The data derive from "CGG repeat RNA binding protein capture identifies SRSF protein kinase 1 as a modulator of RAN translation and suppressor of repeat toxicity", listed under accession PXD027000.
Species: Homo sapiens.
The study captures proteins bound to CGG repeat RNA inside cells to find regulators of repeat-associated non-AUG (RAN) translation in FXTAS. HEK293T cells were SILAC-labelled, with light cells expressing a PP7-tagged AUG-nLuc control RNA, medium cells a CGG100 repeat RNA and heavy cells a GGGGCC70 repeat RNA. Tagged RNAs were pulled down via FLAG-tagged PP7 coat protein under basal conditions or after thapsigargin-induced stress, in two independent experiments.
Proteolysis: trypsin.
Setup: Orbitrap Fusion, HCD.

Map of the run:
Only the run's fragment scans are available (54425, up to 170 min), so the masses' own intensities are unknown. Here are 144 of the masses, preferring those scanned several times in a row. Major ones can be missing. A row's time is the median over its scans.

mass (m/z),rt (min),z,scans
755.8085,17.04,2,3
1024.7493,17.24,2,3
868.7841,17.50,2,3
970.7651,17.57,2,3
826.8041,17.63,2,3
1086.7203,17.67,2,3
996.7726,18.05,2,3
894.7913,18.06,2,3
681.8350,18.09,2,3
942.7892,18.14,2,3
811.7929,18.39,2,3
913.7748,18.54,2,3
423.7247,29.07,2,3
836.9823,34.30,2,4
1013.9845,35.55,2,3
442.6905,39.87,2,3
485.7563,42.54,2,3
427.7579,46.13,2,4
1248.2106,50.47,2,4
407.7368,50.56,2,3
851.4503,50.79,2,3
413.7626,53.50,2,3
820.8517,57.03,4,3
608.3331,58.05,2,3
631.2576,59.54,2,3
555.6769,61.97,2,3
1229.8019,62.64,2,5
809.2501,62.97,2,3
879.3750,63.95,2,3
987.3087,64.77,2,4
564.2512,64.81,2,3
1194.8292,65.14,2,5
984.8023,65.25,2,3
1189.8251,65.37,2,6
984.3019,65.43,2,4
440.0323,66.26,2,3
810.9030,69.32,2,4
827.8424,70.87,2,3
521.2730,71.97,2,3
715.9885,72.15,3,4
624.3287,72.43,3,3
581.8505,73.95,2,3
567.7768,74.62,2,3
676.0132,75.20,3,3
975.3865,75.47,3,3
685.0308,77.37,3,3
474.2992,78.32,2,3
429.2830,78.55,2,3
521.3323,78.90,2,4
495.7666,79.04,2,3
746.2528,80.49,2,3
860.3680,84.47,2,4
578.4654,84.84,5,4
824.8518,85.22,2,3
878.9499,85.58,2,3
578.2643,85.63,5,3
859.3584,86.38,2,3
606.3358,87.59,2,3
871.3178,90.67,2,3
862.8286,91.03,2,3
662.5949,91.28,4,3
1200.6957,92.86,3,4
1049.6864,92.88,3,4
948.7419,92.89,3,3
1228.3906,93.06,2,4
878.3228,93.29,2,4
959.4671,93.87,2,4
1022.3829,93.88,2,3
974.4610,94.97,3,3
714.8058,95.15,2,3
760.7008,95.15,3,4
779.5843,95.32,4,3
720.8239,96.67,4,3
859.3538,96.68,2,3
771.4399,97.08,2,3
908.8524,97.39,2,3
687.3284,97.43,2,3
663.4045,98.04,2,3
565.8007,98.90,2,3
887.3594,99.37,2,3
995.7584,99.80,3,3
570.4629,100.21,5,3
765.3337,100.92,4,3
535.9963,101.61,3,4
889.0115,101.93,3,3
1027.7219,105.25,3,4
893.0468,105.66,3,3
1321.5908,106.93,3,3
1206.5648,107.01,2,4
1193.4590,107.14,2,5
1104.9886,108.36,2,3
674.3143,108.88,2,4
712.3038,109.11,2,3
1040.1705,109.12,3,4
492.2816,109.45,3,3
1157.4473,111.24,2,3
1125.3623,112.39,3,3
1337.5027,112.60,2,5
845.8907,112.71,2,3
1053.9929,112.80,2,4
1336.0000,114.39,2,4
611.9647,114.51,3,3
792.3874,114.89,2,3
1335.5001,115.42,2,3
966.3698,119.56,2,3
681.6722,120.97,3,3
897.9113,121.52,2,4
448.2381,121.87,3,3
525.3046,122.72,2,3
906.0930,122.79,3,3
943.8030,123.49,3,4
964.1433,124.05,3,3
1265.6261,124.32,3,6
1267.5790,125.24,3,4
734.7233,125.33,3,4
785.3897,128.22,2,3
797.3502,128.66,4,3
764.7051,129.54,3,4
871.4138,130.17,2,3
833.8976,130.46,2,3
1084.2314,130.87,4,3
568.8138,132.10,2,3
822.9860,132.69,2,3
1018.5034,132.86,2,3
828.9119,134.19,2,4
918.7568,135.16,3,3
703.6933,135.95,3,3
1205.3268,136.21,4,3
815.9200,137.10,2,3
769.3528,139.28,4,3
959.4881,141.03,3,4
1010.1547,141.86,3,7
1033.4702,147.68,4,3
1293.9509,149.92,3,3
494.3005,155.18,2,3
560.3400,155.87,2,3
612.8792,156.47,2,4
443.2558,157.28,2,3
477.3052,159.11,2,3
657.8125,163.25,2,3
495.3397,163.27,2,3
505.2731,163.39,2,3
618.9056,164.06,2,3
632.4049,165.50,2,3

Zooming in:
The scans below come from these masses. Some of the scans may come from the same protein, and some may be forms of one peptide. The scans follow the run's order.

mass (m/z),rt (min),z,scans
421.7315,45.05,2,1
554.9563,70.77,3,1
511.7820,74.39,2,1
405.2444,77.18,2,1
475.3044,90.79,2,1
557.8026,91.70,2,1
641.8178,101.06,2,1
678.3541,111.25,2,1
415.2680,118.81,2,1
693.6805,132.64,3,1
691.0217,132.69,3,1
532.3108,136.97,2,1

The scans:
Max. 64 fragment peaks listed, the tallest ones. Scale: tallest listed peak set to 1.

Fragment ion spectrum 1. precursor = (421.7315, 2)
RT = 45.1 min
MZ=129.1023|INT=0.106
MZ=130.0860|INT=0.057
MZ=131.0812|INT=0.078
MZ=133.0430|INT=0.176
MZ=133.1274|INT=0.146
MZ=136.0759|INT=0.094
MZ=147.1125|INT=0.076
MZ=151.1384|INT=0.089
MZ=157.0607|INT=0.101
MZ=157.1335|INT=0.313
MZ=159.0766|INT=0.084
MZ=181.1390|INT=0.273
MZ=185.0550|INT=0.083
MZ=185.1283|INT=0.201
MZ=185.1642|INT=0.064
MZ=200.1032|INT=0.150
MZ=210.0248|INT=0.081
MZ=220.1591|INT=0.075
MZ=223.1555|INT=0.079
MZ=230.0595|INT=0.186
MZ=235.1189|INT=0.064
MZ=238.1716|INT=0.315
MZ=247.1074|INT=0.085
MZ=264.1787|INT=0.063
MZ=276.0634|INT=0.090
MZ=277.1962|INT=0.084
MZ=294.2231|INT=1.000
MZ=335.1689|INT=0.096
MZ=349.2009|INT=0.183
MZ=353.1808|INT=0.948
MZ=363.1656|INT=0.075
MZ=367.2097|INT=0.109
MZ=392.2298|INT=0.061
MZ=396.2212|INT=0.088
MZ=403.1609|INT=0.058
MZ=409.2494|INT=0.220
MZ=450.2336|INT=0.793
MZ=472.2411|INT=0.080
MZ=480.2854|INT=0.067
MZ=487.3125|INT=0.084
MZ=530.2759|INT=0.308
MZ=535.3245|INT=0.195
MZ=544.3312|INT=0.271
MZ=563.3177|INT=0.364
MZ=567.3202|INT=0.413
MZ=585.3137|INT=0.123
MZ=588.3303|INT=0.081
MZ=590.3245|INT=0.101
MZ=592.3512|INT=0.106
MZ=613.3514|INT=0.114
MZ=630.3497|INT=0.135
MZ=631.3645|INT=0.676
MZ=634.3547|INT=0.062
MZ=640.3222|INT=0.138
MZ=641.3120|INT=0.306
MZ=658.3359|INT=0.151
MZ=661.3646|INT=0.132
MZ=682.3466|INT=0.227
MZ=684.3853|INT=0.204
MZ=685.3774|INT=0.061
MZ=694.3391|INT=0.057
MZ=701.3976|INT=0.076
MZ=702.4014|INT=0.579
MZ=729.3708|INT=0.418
Peptide call: LAQYESK[Label:2H(4)]
Confidence: very strong, 99%
From: Elongation factor 1-beta (EEF1B2, P24534)
What each peak is: y1-H2O (133.1274) | Imm-Y (136.0759) | y1 (151.1384) | a2 (157.1335) | b2 (185.1283) | y2-H2O (220.1591) | y2 (238.1716) | y3-H2O (349.2009) | internal AQY (363.1656) | y3 (367.2097) | y4 (530.2759) | y5-H2O (640.3222) | y5-NH3 (641.3120) | y5 (658.3359) | y6 (729.3708)

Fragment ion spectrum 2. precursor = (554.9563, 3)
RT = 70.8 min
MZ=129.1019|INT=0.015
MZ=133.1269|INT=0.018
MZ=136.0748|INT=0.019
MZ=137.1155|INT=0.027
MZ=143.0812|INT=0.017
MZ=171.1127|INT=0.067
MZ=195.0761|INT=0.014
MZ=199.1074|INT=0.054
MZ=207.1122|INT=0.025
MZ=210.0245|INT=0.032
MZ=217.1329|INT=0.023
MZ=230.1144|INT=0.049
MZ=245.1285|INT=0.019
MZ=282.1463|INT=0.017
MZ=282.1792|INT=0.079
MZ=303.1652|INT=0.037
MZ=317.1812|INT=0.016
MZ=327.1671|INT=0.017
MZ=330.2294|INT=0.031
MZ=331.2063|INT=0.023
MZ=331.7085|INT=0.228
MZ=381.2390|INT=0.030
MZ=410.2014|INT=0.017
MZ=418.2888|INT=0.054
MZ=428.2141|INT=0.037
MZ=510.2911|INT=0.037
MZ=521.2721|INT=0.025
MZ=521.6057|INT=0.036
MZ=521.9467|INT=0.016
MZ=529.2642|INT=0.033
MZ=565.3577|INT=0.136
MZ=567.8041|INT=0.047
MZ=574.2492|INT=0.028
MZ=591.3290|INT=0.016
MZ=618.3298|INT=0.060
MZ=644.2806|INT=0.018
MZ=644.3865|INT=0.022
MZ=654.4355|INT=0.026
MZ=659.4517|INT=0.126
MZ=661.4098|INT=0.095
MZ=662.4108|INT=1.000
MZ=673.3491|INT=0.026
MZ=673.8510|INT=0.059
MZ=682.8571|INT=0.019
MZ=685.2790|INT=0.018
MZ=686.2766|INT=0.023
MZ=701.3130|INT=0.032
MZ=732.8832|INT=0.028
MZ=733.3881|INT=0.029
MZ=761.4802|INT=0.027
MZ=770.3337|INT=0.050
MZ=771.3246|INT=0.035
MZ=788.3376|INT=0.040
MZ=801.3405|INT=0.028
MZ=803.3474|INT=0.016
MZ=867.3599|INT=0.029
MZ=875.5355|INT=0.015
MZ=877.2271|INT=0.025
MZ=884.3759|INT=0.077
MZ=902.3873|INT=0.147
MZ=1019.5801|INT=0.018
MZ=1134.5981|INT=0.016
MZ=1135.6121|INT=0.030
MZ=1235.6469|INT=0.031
Peptide call: none found

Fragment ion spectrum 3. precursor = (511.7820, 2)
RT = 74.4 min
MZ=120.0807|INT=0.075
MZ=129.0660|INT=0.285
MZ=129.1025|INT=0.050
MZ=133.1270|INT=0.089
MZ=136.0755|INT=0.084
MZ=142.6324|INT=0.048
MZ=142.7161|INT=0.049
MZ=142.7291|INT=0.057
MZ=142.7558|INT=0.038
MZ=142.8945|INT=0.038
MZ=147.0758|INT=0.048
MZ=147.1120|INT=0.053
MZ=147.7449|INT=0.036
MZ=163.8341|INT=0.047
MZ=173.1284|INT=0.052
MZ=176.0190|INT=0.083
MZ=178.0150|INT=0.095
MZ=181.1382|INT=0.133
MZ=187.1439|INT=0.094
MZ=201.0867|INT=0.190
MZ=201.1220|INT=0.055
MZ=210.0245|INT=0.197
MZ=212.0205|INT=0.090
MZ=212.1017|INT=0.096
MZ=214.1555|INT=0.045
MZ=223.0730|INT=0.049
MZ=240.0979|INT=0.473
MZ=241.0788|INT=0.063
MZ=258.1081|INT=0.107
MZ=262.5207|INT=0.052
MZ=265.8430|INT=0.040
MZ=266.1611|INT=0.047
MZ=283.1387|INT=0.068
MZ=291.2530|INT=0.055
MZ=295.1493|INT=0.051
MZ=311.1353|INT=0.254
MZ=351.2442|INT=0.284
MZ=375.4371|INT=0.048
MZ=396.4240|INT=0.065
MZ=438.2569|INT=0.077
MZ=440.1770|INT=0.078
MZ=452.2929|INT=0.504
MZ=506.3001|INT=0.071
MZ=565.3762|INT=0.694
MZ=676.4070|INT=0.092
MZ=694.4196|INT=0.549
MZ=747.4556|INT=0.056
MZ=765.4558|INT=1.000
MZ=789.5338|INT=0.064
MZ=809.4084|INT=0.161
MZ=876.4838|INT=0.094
Peptide call: EQAELTGLR[Label:13C(6)]
Confidence: very strong, 99%
From: Serine/threonine-protein phosphatase PGAM5, mitochondrial (PGAM5, Q96HS1)
What each peak is: y1 (181.1382) | internal AE (201.0867) | b2-H2O (240.0979) | b2-NH3 (241.0788) | b2 (258.1081) | b3-H2O (311.1353) | y3 (351.2442) | y8-H2O 2+ (438.2569) | b4-H2O (440.1770) | y4 (452.2929) | y5 (565.3762) | y6-H2O (676.4070) | y6 (694.4196) | y7 (765.4558) | y8-NH3 (876.4838)

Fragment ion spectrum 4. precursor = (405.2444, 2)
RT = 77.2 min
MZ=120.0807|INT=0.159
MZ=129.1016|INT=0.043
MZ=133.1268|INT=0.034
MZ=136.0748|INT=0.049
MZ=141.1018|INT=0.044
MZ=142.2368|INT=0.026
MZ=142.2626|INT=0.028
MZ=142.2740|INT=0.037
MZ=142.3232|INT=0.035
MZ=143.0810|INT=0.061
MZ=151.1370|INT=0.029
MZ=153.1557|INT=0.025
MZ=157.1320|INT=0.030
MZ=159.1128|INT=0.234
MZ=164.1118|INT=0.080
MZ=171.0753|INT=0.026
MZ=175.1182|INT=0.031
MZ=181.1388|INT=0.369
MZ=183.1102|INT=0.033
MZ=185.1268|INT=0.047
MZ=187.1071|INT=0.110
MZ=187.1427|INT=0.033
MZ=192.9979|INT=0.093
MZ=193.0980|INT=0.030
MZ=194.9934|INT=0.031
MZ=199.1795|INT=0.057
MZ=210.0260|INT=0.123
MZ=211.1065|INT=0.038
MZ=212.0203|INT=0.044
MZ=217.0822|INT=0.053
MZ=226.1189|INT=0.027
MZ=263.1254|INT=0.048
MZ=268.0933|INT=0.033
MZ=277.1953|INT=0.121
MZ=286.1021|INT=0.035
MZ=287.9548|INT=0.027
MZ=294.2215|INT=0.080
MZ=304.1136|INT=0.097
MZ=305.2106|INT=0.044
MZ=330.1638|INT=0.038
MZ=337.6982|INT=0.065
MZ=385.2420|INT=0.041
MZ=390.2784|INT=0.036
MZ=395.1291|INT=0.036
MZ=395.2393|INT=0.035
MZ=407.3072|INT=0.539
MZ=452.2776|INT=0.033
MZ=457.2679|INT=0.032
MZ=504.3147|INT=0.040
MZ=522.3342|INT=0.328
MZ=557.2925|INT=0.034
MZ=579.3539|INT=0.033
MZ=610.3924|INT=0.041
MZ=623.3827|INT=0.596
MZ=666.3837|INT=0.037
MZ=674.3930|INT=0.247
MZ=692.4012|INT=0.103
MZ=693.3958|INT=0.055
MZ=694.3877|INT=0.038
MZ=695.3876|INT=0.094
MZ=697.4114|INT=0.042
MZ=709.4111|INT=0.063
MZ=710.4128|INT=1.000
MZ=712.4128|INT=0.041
Peptide call: VSTDLLR[Label:13C(6)]
Confidence: very strong, 99%
From: Serine/threonine-protein phosphatase PGAM5, mitochondrial (PGAM5, Q96HS1)
What each peak is: a2 (159.1128) | y1-NH3 (164.1118) | y1 (181.1388) | b2 (187.1071) | internal TD (217.0822) | y2-NH3 (277.1953) | internal STD-H2O (286.1021) | y2 (294.2215) | internal STD (304.1136) | internal TDL (330.1638) | y3-NH3 (390.2784) | y3 (407.3072) | y4 (522.3342) | y5 (623.3827) | y6-H2O (692.4012) | y6 (710.4128)

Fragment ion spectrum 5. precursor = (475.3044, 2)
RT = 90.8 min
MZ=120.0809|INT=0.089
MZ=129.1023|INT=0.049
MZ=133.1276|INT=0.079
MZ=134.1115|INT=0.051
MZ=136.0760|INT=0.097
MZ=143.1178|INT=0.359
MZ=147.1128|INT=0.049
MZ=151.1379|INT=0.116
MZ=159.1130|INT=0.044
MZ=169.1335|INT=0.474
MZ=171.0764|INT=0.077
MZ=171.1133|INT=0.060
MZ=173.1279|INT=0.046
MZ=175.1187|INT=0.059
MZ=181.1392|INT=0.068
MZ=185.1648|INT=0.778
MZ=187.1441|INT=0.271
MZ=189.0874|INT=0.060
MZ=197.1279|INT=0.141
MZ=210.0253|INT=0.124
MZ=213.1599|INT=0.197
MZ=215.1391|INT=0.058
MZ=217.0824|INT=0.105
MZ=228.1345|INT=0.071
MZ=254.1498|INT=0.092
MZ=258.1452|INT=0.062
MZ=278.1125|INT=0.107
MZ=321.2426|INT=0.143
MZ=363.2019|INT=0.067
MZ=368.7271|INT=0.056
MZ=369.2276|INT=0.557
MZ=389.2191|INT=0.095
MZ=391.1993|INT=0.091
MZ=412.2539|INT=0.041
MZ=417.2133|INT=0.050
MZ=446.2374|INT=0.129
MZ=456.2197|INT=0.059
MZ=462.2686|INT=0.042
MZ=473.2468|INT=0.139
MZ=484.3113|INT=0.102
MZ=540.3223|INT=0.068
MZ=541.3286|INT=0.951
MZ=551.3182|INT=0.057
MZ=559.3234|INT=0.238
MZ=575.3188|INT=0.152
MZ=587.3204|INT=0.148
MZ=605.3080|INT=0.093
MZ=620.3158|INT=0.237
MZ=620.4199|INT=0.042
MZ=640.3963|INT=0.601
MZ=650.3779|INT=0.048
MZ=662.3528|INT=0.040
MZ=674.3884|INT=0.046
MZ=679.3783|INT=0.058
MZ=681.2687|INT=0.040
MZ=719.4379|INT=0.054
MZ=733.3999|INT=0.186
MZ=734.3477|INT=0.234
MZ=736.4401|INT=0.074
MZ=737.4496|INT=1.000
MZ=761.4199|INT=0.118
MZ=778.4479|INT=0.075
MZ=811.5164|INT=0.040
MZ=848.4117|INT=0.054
Peptide call: LVPVGYGIK[Label:2H(4)]
Confidence: very strong, 99%
From: Elongation factor 1-beta (EEF1B2, P24534)
What each peak is: y1-H2O (133.1276) | y1-NH3 (134.1115) | Imm-Y (136.0760) | internal GI-CO (143.1178) | y1 (151.1379) | internal VP-CO (169.1335) | internal GI (171.1133) | a2 (185.1648) | internal VP (197.1279) | b2 (213.1599) | internal PVG (254.1498) | internal GYG (278.1125) | y3 (321.2426) | y7 2+ (369.2276) | internal GYGI (391.1993) | internal PVGY (417.2133) | y4 (484.3113) | y5 (541.3286) | internal PVGYGI (587.3204) | y6 (640.3963) | y7 (737.4496)

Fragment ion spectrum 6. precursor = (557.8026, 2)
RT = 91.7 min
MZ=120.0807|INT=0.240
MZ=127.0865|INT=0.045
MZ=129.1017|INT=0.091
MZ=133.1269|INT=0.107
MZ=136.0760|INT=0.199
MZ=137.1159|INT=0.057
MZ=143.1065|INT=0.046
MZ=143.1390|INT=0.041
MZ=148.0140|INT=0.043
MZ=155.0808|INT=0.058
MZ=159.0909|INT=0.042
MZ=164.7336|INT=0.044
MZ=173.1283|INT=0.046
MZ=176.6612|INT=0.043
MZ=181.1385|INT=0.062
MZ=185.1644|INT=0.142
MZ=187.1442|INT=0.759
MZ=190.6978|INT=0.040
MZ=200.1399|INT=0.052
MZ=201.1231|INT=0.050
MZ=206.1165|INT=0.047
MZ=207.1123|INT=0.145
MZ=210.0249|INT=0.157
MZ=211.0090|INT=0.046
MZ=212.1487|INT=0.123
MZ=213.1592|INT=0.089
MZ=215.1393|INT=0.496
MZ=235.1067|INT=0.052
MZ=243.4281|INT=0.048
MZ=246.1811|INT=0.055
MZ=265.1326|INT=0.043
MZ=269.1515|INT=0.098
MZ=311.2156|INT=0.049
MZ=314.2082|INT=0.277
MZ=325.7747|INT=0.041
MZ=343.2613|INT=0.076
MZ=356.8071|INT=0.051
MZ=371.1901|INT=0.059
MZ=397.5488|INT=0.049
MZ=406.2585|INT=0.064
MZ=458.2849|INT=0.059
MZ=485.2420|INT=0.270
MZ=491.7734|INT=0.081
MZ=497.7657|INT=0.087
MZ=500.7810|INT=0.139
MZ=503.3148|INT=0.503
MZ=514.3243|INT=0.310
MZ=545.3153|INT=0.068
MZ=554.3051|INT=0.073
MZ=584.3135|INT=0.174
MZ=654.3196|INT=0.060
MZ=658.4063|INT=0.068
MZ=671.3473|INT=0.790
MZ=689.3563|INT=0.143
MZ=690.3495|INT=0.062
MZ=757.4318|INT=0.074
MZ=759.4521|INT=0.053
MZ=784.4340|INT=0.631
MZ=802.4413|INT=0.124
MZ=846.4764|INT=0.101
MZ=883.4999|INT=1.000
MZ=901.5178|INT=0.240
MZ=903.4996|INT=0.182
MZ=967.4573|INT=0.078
Peptide call: GGPGSTLSFVGK[Label:13C(6)15N(2)]
Confidence: strong, 90%
From: Telomerase RNA component interacting RNase (TRIR, Q9BQ61)
What each peak is: Imm-F (120.0807) | y1-H2O (137.1159) | y2 (212.1487) | y3 (311.2156) | y4 (458.2849) | y10-H2O 2+ (491.7734) | y10 2+ (500.7810) | y5 (545.3153) | y6 (658.4063) | y7 (759.4521) | y8 (846.4764) | y9 (903.4996)

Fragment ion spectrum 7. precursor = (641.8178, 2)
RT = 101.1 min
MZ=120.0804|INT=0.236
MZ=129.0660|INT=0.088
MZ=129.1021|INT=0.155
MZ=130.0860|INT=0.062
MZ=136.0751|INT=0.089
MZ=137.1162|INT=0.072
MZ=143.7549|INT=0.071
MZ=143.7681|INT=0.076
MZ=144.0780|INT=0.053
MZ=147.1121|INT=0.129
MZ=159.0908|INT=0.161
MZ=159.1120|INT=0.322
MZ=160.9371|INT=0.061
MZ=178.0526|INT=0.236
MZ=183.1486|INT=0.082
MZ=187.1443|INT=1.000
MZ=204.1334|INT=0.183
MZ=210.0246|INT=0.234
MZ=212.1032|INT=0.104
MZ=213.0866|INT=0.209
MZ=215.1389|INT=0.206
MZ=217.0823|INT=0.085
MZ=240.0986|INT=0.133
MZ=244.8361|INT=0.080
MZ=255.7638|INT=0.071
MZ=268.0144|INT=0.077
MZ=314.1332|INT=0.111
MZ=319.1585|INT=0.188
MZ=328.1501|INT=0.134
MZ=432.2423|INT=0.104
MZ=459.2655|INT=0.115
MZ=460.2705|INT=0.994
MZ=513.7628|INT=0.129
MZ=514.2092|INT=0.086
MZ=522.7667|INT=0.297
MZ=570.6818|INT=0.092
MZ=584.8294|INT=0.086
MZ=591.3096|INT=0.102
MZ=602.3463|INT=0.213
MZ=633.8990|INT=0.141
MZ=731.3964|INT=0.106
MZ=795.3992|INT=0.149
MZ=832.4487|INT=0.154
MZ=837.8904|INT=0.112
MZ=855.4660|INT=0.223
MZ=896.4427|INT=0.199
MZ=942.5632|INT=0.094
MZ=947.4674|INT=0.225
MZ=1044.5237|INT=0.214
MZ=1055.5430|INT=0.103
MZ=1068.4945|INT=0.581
Peptide call: TLGDTGFMPPDK[Label:2H(4)]
Confidence: strong, 85%
From: Serine/threonine-protein phosphatase PGAM5, mitochondrial (PGAM5, Q96HS1)
What each peak is: Imm-F (120.0804) | a2 (187.1443) | b2 (215.1389) | y4 (460.2705) | y5 (591.3096) | y7 (795.3992) | y8 (896.4427) | y10 (1068.4945)

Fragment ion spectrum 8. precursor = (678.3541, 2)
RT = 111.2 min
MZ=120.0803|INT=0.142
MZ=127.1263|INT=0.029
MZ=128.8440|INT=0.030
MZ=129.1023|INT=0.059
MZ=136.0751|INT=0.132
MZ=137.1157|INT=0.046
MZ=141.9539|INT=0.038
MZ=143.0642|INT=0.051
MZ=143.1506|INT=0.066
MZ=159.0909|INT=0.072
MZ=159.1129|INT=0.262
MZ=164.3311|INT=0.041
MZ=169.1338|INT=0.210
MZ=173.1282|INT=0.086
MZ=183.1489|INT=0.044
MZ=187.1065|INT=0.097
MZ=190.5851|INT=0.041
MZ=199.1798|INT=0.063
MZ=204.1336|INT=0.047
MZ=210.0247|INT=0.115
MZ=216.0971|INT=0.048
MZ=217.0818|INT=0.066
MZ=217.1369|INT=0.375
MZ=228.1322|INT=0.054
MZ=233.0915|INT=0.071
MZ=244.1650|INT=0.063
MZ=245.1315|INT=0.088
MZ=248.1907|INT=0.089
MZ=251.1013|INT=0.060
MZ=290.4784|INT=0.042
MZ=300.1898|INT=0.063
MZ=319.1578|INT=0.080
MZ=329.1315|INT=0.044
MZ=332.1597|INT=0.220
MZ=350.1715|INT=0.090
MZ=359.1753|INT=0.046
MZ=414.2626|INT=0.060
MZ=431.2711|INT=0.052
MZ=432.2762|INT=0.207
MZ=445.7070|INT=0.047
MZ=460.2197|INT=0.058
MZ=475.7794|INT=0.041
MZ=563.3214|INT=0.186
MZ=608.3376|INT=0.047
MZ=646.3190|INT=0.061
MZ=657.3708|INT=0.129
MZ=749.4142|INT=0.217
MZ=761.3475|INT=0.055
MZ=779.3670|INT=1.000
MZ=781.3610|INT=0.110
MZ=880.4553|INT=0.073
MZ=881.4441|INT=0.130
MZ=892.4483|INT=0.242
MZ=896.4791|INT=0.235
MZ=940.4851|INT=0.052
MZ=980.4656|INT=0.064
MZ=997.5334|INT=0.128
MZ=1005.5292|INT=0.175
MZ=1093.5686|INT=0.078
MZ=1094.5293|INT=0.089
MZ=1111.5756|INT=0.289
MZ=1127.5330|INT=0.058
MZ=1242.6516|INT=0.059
Peptide call: IMNTFSVMPSPK[Label:2H(4)]
Confidence: very strong, 99%
From: Tubulin beta-2A chain (TUBB2A, Q13885) (or a close relative)
What each peak is: Imm-F (120.0803) | a2 (217.1369) | b2 (245.1315) | y2 (248.1907) | b3 (359.1753) | y4-H2O (414.2626) | y4 (432.2762) | b4 (460.2197) | y5 (563.3214) | y7 (749.4142) | y8 (896.4791) | y9 (997.5334) | y10-H2O (1093.5686) | y10 (1111.5756)

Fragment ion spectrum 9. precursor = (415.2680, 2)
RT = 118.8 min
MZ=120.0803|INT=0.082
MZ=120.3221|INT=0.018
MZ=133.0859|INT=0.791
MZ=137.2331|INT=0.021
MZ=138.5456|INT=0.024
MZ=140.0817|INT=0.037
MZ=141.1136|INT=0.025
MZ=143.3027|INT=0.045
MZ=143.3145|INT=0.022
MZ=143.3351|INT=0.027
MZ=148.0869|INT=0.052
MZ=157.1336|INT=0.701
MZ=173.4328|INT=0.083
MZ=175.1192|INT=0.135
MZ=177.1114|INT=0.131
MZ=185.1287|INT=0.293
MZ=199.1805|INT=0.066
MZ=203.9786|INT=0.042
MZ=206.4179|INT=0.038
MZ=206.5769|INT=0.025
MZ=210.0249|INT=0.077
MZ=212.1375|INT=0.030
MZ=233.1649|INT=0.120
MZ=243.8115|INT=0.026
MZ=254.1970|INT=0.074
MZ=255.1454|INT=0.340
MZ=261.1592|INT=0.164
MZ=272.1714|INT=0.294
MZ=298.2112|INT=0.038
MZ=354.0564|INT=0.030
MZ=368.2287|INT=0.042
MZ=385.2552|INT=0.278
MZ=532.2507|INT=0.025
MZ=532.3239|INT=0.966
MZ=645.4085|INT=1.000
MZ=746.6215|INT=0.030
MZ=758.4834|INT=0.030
Peptide call: ALLFIPR
Confidence: very strong, 99%
From: Heat shock protein HSP 90-beta (HSP90AB1, P08238) (or a close relative)
What each peak is: Imm-F (120.0803) | a2 (157.1336) | y1 (175.1192) | b2 (185.1287) | internal LF-CO (233.1649) | y2-NH3 (255.1454) | internal LF (261.1592) | y2 (272.1714) | b3 (298.2112) | y3-NH3 (368.2287) | y3 (385.2552) | y4 (532.3239) | y5 (645.4085) | y6 (758.4834)

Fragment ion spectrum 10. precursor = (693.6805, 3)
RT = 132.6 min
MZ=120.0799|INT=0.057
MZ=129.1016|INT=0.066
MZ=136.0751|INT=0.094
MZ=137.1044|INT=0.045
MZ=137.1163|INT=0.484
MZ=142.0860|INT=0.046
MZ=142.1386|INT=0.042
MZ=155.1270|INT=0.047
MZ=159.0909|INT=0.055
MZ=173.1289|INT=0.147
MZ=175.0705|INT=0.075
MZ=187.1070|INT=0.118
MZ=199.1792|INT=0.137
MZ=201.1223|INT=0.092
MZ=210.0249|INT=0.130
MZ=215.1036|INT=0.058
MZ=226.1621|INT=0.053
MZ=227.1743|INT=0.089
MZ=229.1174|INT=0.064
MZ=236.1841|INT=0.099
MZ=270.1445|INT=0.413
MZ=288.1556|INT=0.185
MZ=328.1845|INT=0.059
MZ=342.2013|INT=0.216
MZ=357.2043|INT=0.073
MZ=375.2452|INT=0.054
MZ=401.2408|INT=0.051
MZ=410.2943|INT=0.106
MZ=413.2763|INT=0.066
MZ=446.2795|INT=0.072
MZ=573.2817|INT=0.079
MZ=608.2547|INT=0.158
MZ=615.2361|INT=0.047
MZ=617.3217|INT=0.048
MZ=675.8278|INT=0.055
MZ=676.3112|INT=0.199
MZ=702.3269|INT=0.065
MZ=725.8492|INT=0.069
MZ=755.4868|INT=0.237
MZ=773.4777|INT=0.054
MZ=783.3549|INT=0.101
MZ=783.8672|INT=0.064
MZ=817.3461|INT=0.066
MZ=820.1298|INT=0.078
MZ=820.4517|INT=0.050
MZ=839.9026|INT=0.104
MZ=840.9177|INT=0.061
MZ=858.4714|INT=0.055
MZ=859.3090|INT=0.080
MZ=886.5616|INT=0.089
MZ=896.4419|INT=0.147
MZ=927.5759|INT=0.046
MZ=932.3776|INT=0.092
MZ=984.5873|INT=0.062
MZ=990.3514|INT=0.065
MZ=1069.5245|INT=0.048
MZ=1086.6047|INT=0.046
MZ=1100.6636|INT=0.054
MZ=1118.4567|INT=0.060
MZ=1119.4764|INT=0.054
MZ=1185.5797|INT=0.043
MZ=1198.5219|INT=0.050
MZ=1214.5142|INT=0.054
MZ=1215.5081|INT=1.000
Peptide call: SSILLDVK[Label:13C(6)15N(2)]PWDDETDMAK[Label:13C(6)15N(2)]
Confidence: very strong, 99%
From: Elongation factor 1-beta (EEF1B2, P24534)
What each peak is: y1-H2O (137.1163) | y1 (155.1270) | Imm-W (159.0909) | internal SI-CO (173.1289) | b2 (175.0705) | internal DV-CO (187.1070) | internal IL-CO (199.1792) | internal SI (201.1223) | internal DV (215.1036) | y2 (226.1621) | internal IL (227.1743) | internal LD (229.1174) | internal VK[Label:13C(6)15N(2)] (236.1841) | b3-H2O (270.1445) | b3 (288.1556) | internal LDV (328.1845) | internal LLD (342.2013) | y3 (357.2043) | b4 (401.2408) | y5 (573.2817) | y10 2+ (608.2547) | y11 2+ (676.3112) | y6 (702.3269) | y12 2+ (725.8492) | y13 2+ (783.3549) | y7 (817.3461) | y14 2+ (839.9026) | y15 2+ (896.4419) | y8 (932.3776) | y9 (1118.4567) | y10 (1215.5081)

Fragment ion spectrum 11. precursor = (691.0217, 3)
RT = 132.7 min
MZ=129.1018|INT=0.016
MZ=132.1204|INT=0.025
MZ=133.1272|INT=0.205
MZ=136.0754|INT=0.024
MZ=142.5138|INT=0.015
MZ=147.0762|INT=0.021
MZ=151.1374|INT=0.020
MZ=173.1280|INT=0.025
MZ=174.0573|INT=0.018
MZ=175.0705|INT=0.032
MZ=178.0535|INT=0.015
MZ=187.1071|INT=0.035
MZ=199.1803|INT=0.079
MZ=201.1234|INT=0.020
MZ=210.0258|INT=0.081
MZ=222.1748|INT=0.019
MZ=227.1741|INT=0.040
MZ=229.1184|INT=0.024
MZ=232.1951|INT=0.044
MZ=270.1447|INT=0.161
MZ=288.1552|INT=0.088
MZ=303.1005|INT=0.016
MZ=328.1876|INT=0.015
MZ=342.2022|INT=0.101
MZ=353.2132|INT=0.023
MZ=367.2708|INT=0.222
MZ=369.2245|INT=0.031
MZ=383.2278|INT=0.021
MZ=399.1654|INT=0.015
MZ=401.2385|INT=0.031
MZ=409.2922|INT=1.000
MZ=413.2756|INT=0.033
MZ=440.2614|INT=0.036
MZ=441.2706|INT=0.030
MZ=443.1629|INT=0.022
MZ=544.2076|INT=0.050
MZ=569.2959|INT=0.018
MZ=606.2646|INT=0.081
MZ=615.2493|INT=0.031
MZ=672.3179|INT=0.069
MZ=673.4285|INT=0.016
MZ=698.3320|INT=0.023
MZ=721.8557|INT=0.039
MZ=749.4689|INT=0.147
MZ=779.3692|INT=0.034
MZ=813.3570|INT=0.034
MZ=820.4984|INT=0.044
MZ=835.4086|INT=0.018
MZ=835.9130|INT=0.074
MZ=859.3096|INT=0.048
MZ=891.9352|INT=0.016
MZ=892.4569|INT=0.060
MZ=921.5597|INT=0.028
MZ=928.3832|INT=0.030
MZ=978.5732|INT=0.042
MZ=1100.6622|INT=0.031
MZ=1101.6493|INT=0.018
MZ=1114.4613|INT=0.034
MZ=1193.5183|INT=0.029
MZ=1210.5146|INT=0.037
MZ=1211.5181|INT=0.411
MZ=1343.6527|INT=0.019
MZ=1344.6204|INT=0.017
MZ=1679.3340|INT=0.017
Against scan 10, this peptide measures about 7.98 Da lighter. Recurring here: scan 10's b2, b3 and b4. Moved by the same mass, divided by the ion's charge: that scan's y11 2+ to 672.3179, y12 2+ to 721.8557, y13 2+ to 779.3692, y14 2+ to 835.9130, y15 2+ to 892.4569.
Peptide call: SSILLDVK[Label:2H(4)]PWDDETDMAK[Label:2H(4)]
Confidence: very strong, 99%
From: Elongation factor 1-beta (EEF1B2, P24534)
What each peak is: y1-H2O (133.1272) | a2 (147.0762) | y1 (151.1374) | b2 (175.0705) | y2 (222.1748) | b3-H2O (270.1447) | b3 (288.1552) | internal LDV (328.1876) | internal LLD (342.2022) | y3 (353.2132) | b4-H2O (383.2278) | internal PWD (399.1654) | b4 (401.2385) | internal LLDV (441.2706) | y5 (569.2959) | y10 2+ (606.2646) | y11 2+ (672.3179) | y6 (698.3320) | y12 2+ (721.8557) | y13 2+ (779.3692) | y7 (813.3570) | y14 2+ (835.9130) | y15 2+ (892.4569) | y8 (928.3832) | y9 (1114.4613) | y10-H2O (1193.5183) | y10 (1211.5181)

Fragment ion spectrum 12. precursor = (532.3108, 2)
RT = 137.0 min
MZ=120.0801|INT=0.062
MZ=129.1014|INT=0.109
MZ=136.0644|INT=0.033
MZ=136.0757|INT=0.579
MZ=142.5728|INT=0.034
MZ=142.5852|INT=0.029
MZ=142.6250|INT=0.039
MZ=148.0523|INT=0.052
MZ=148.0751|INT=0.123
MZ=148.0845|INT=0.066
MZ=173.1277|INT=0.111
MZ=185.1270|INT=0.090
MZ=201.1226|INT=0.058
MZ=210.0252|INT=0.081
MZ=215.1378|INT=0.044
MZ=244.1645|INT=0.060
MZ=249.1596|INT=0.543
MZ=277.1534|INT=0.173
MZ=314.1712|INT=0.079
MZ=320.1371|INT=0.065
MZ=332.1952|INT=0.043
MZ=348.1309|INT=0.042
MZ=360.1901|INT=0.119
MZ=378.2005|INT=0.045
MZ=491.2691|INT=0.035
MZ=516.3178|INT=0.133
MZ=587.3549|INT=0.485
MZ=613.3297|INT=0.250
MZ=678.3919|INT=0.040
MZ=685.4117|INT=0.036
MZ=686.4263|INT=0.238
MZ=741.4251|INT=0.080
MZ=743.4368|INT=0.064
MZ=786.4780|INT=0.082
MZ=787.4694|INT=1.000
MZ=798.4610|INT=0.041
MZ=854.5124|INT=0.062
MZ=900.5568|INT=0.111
Peptide call: YLTVAAIFR[Label:13C(6)15N(4)]
Confidence: very strong, 99%
From: Tubulin beta-2A chain (TUBB2A, Q13885) (or a close relative)
What each peak is: Imm-F (120.0801) | Imm-Y (136.0757) | internal TV-CO (173.1277) | y1 (185.1270) | internal TV (201.1226) | internal LT (215.1378) | a2 (249.1596) | b2 (277.1534) | y2 (332.1952) | b3-H2O (360.1901) | b3 (378.2005) | y4 (516.3178) | y5 (587.3549) | y6 (686.4263) | y7 (787.4694) | y8 (900.5568)

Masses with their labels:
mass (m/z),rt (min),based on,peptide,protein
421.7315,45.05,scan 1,LAQYESK[Label:2H(4)],EEF1B2
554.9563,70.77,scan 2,unknown,-
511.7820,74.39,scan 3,EQAELTGLR[Label:13C(6)],PGAM5
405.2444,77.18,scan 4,VSTDLLR[Label:13C(6)],PGAM5
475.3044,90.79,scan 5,LVPVGYGIK[Label:2H(4)],EEF1B2
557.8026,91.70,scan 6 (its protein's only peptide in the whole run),GGPGSTLSFVGK[Label:13C(6)15N(2)],TRIR (rests on one peptide)
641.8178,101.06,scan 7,TLGDTGFMPPDK[Label:2H(4)],PGAM5
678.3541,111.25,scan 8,IMNTFSVMPSPK[Label:2H(4)],TUBB2A (or a close relative)
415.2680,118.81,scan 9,ALLFIPR,HSP90AB1 (or a close relative)
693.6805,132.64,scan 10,SSILLDVK[Label:13C(6)15N(2)]PWDDETDMAK[Label:13C(6)15N(2)],EEF1B2
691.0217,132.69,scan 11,SSILLDVK[Label:2H(4)]PWDDETDMAK[Label:2H(4)],EEF1B2
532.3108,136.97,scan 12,YLTVAAIFR[Label:13C(6)15N(4)],TUBB2A (or a close relative)

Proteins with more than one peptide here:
- Scans 1, 5, 10 and 11: 3 peptides of Elongation factor 1-beta (EEF1B2, P24534). These scans cover residues 123-129, 140-157 and 177-185 of its 225 residues.
- Scans 3, 4 and 7: 3 peptides of Serine/threonine-protein phosphatase PGAM5, mitochondrial (PGAM5, Q96HS1). These scans cover residues 126-134, 170-176 and 274-285 of its 289 residues.
- Scans 8 and 12: 2 peptides of Tubulin beta-2A chain (TUBB2A, Q13885). These scans cover residues 163-174 and 310-318 of its 445 residues. Each could also come from a close relative.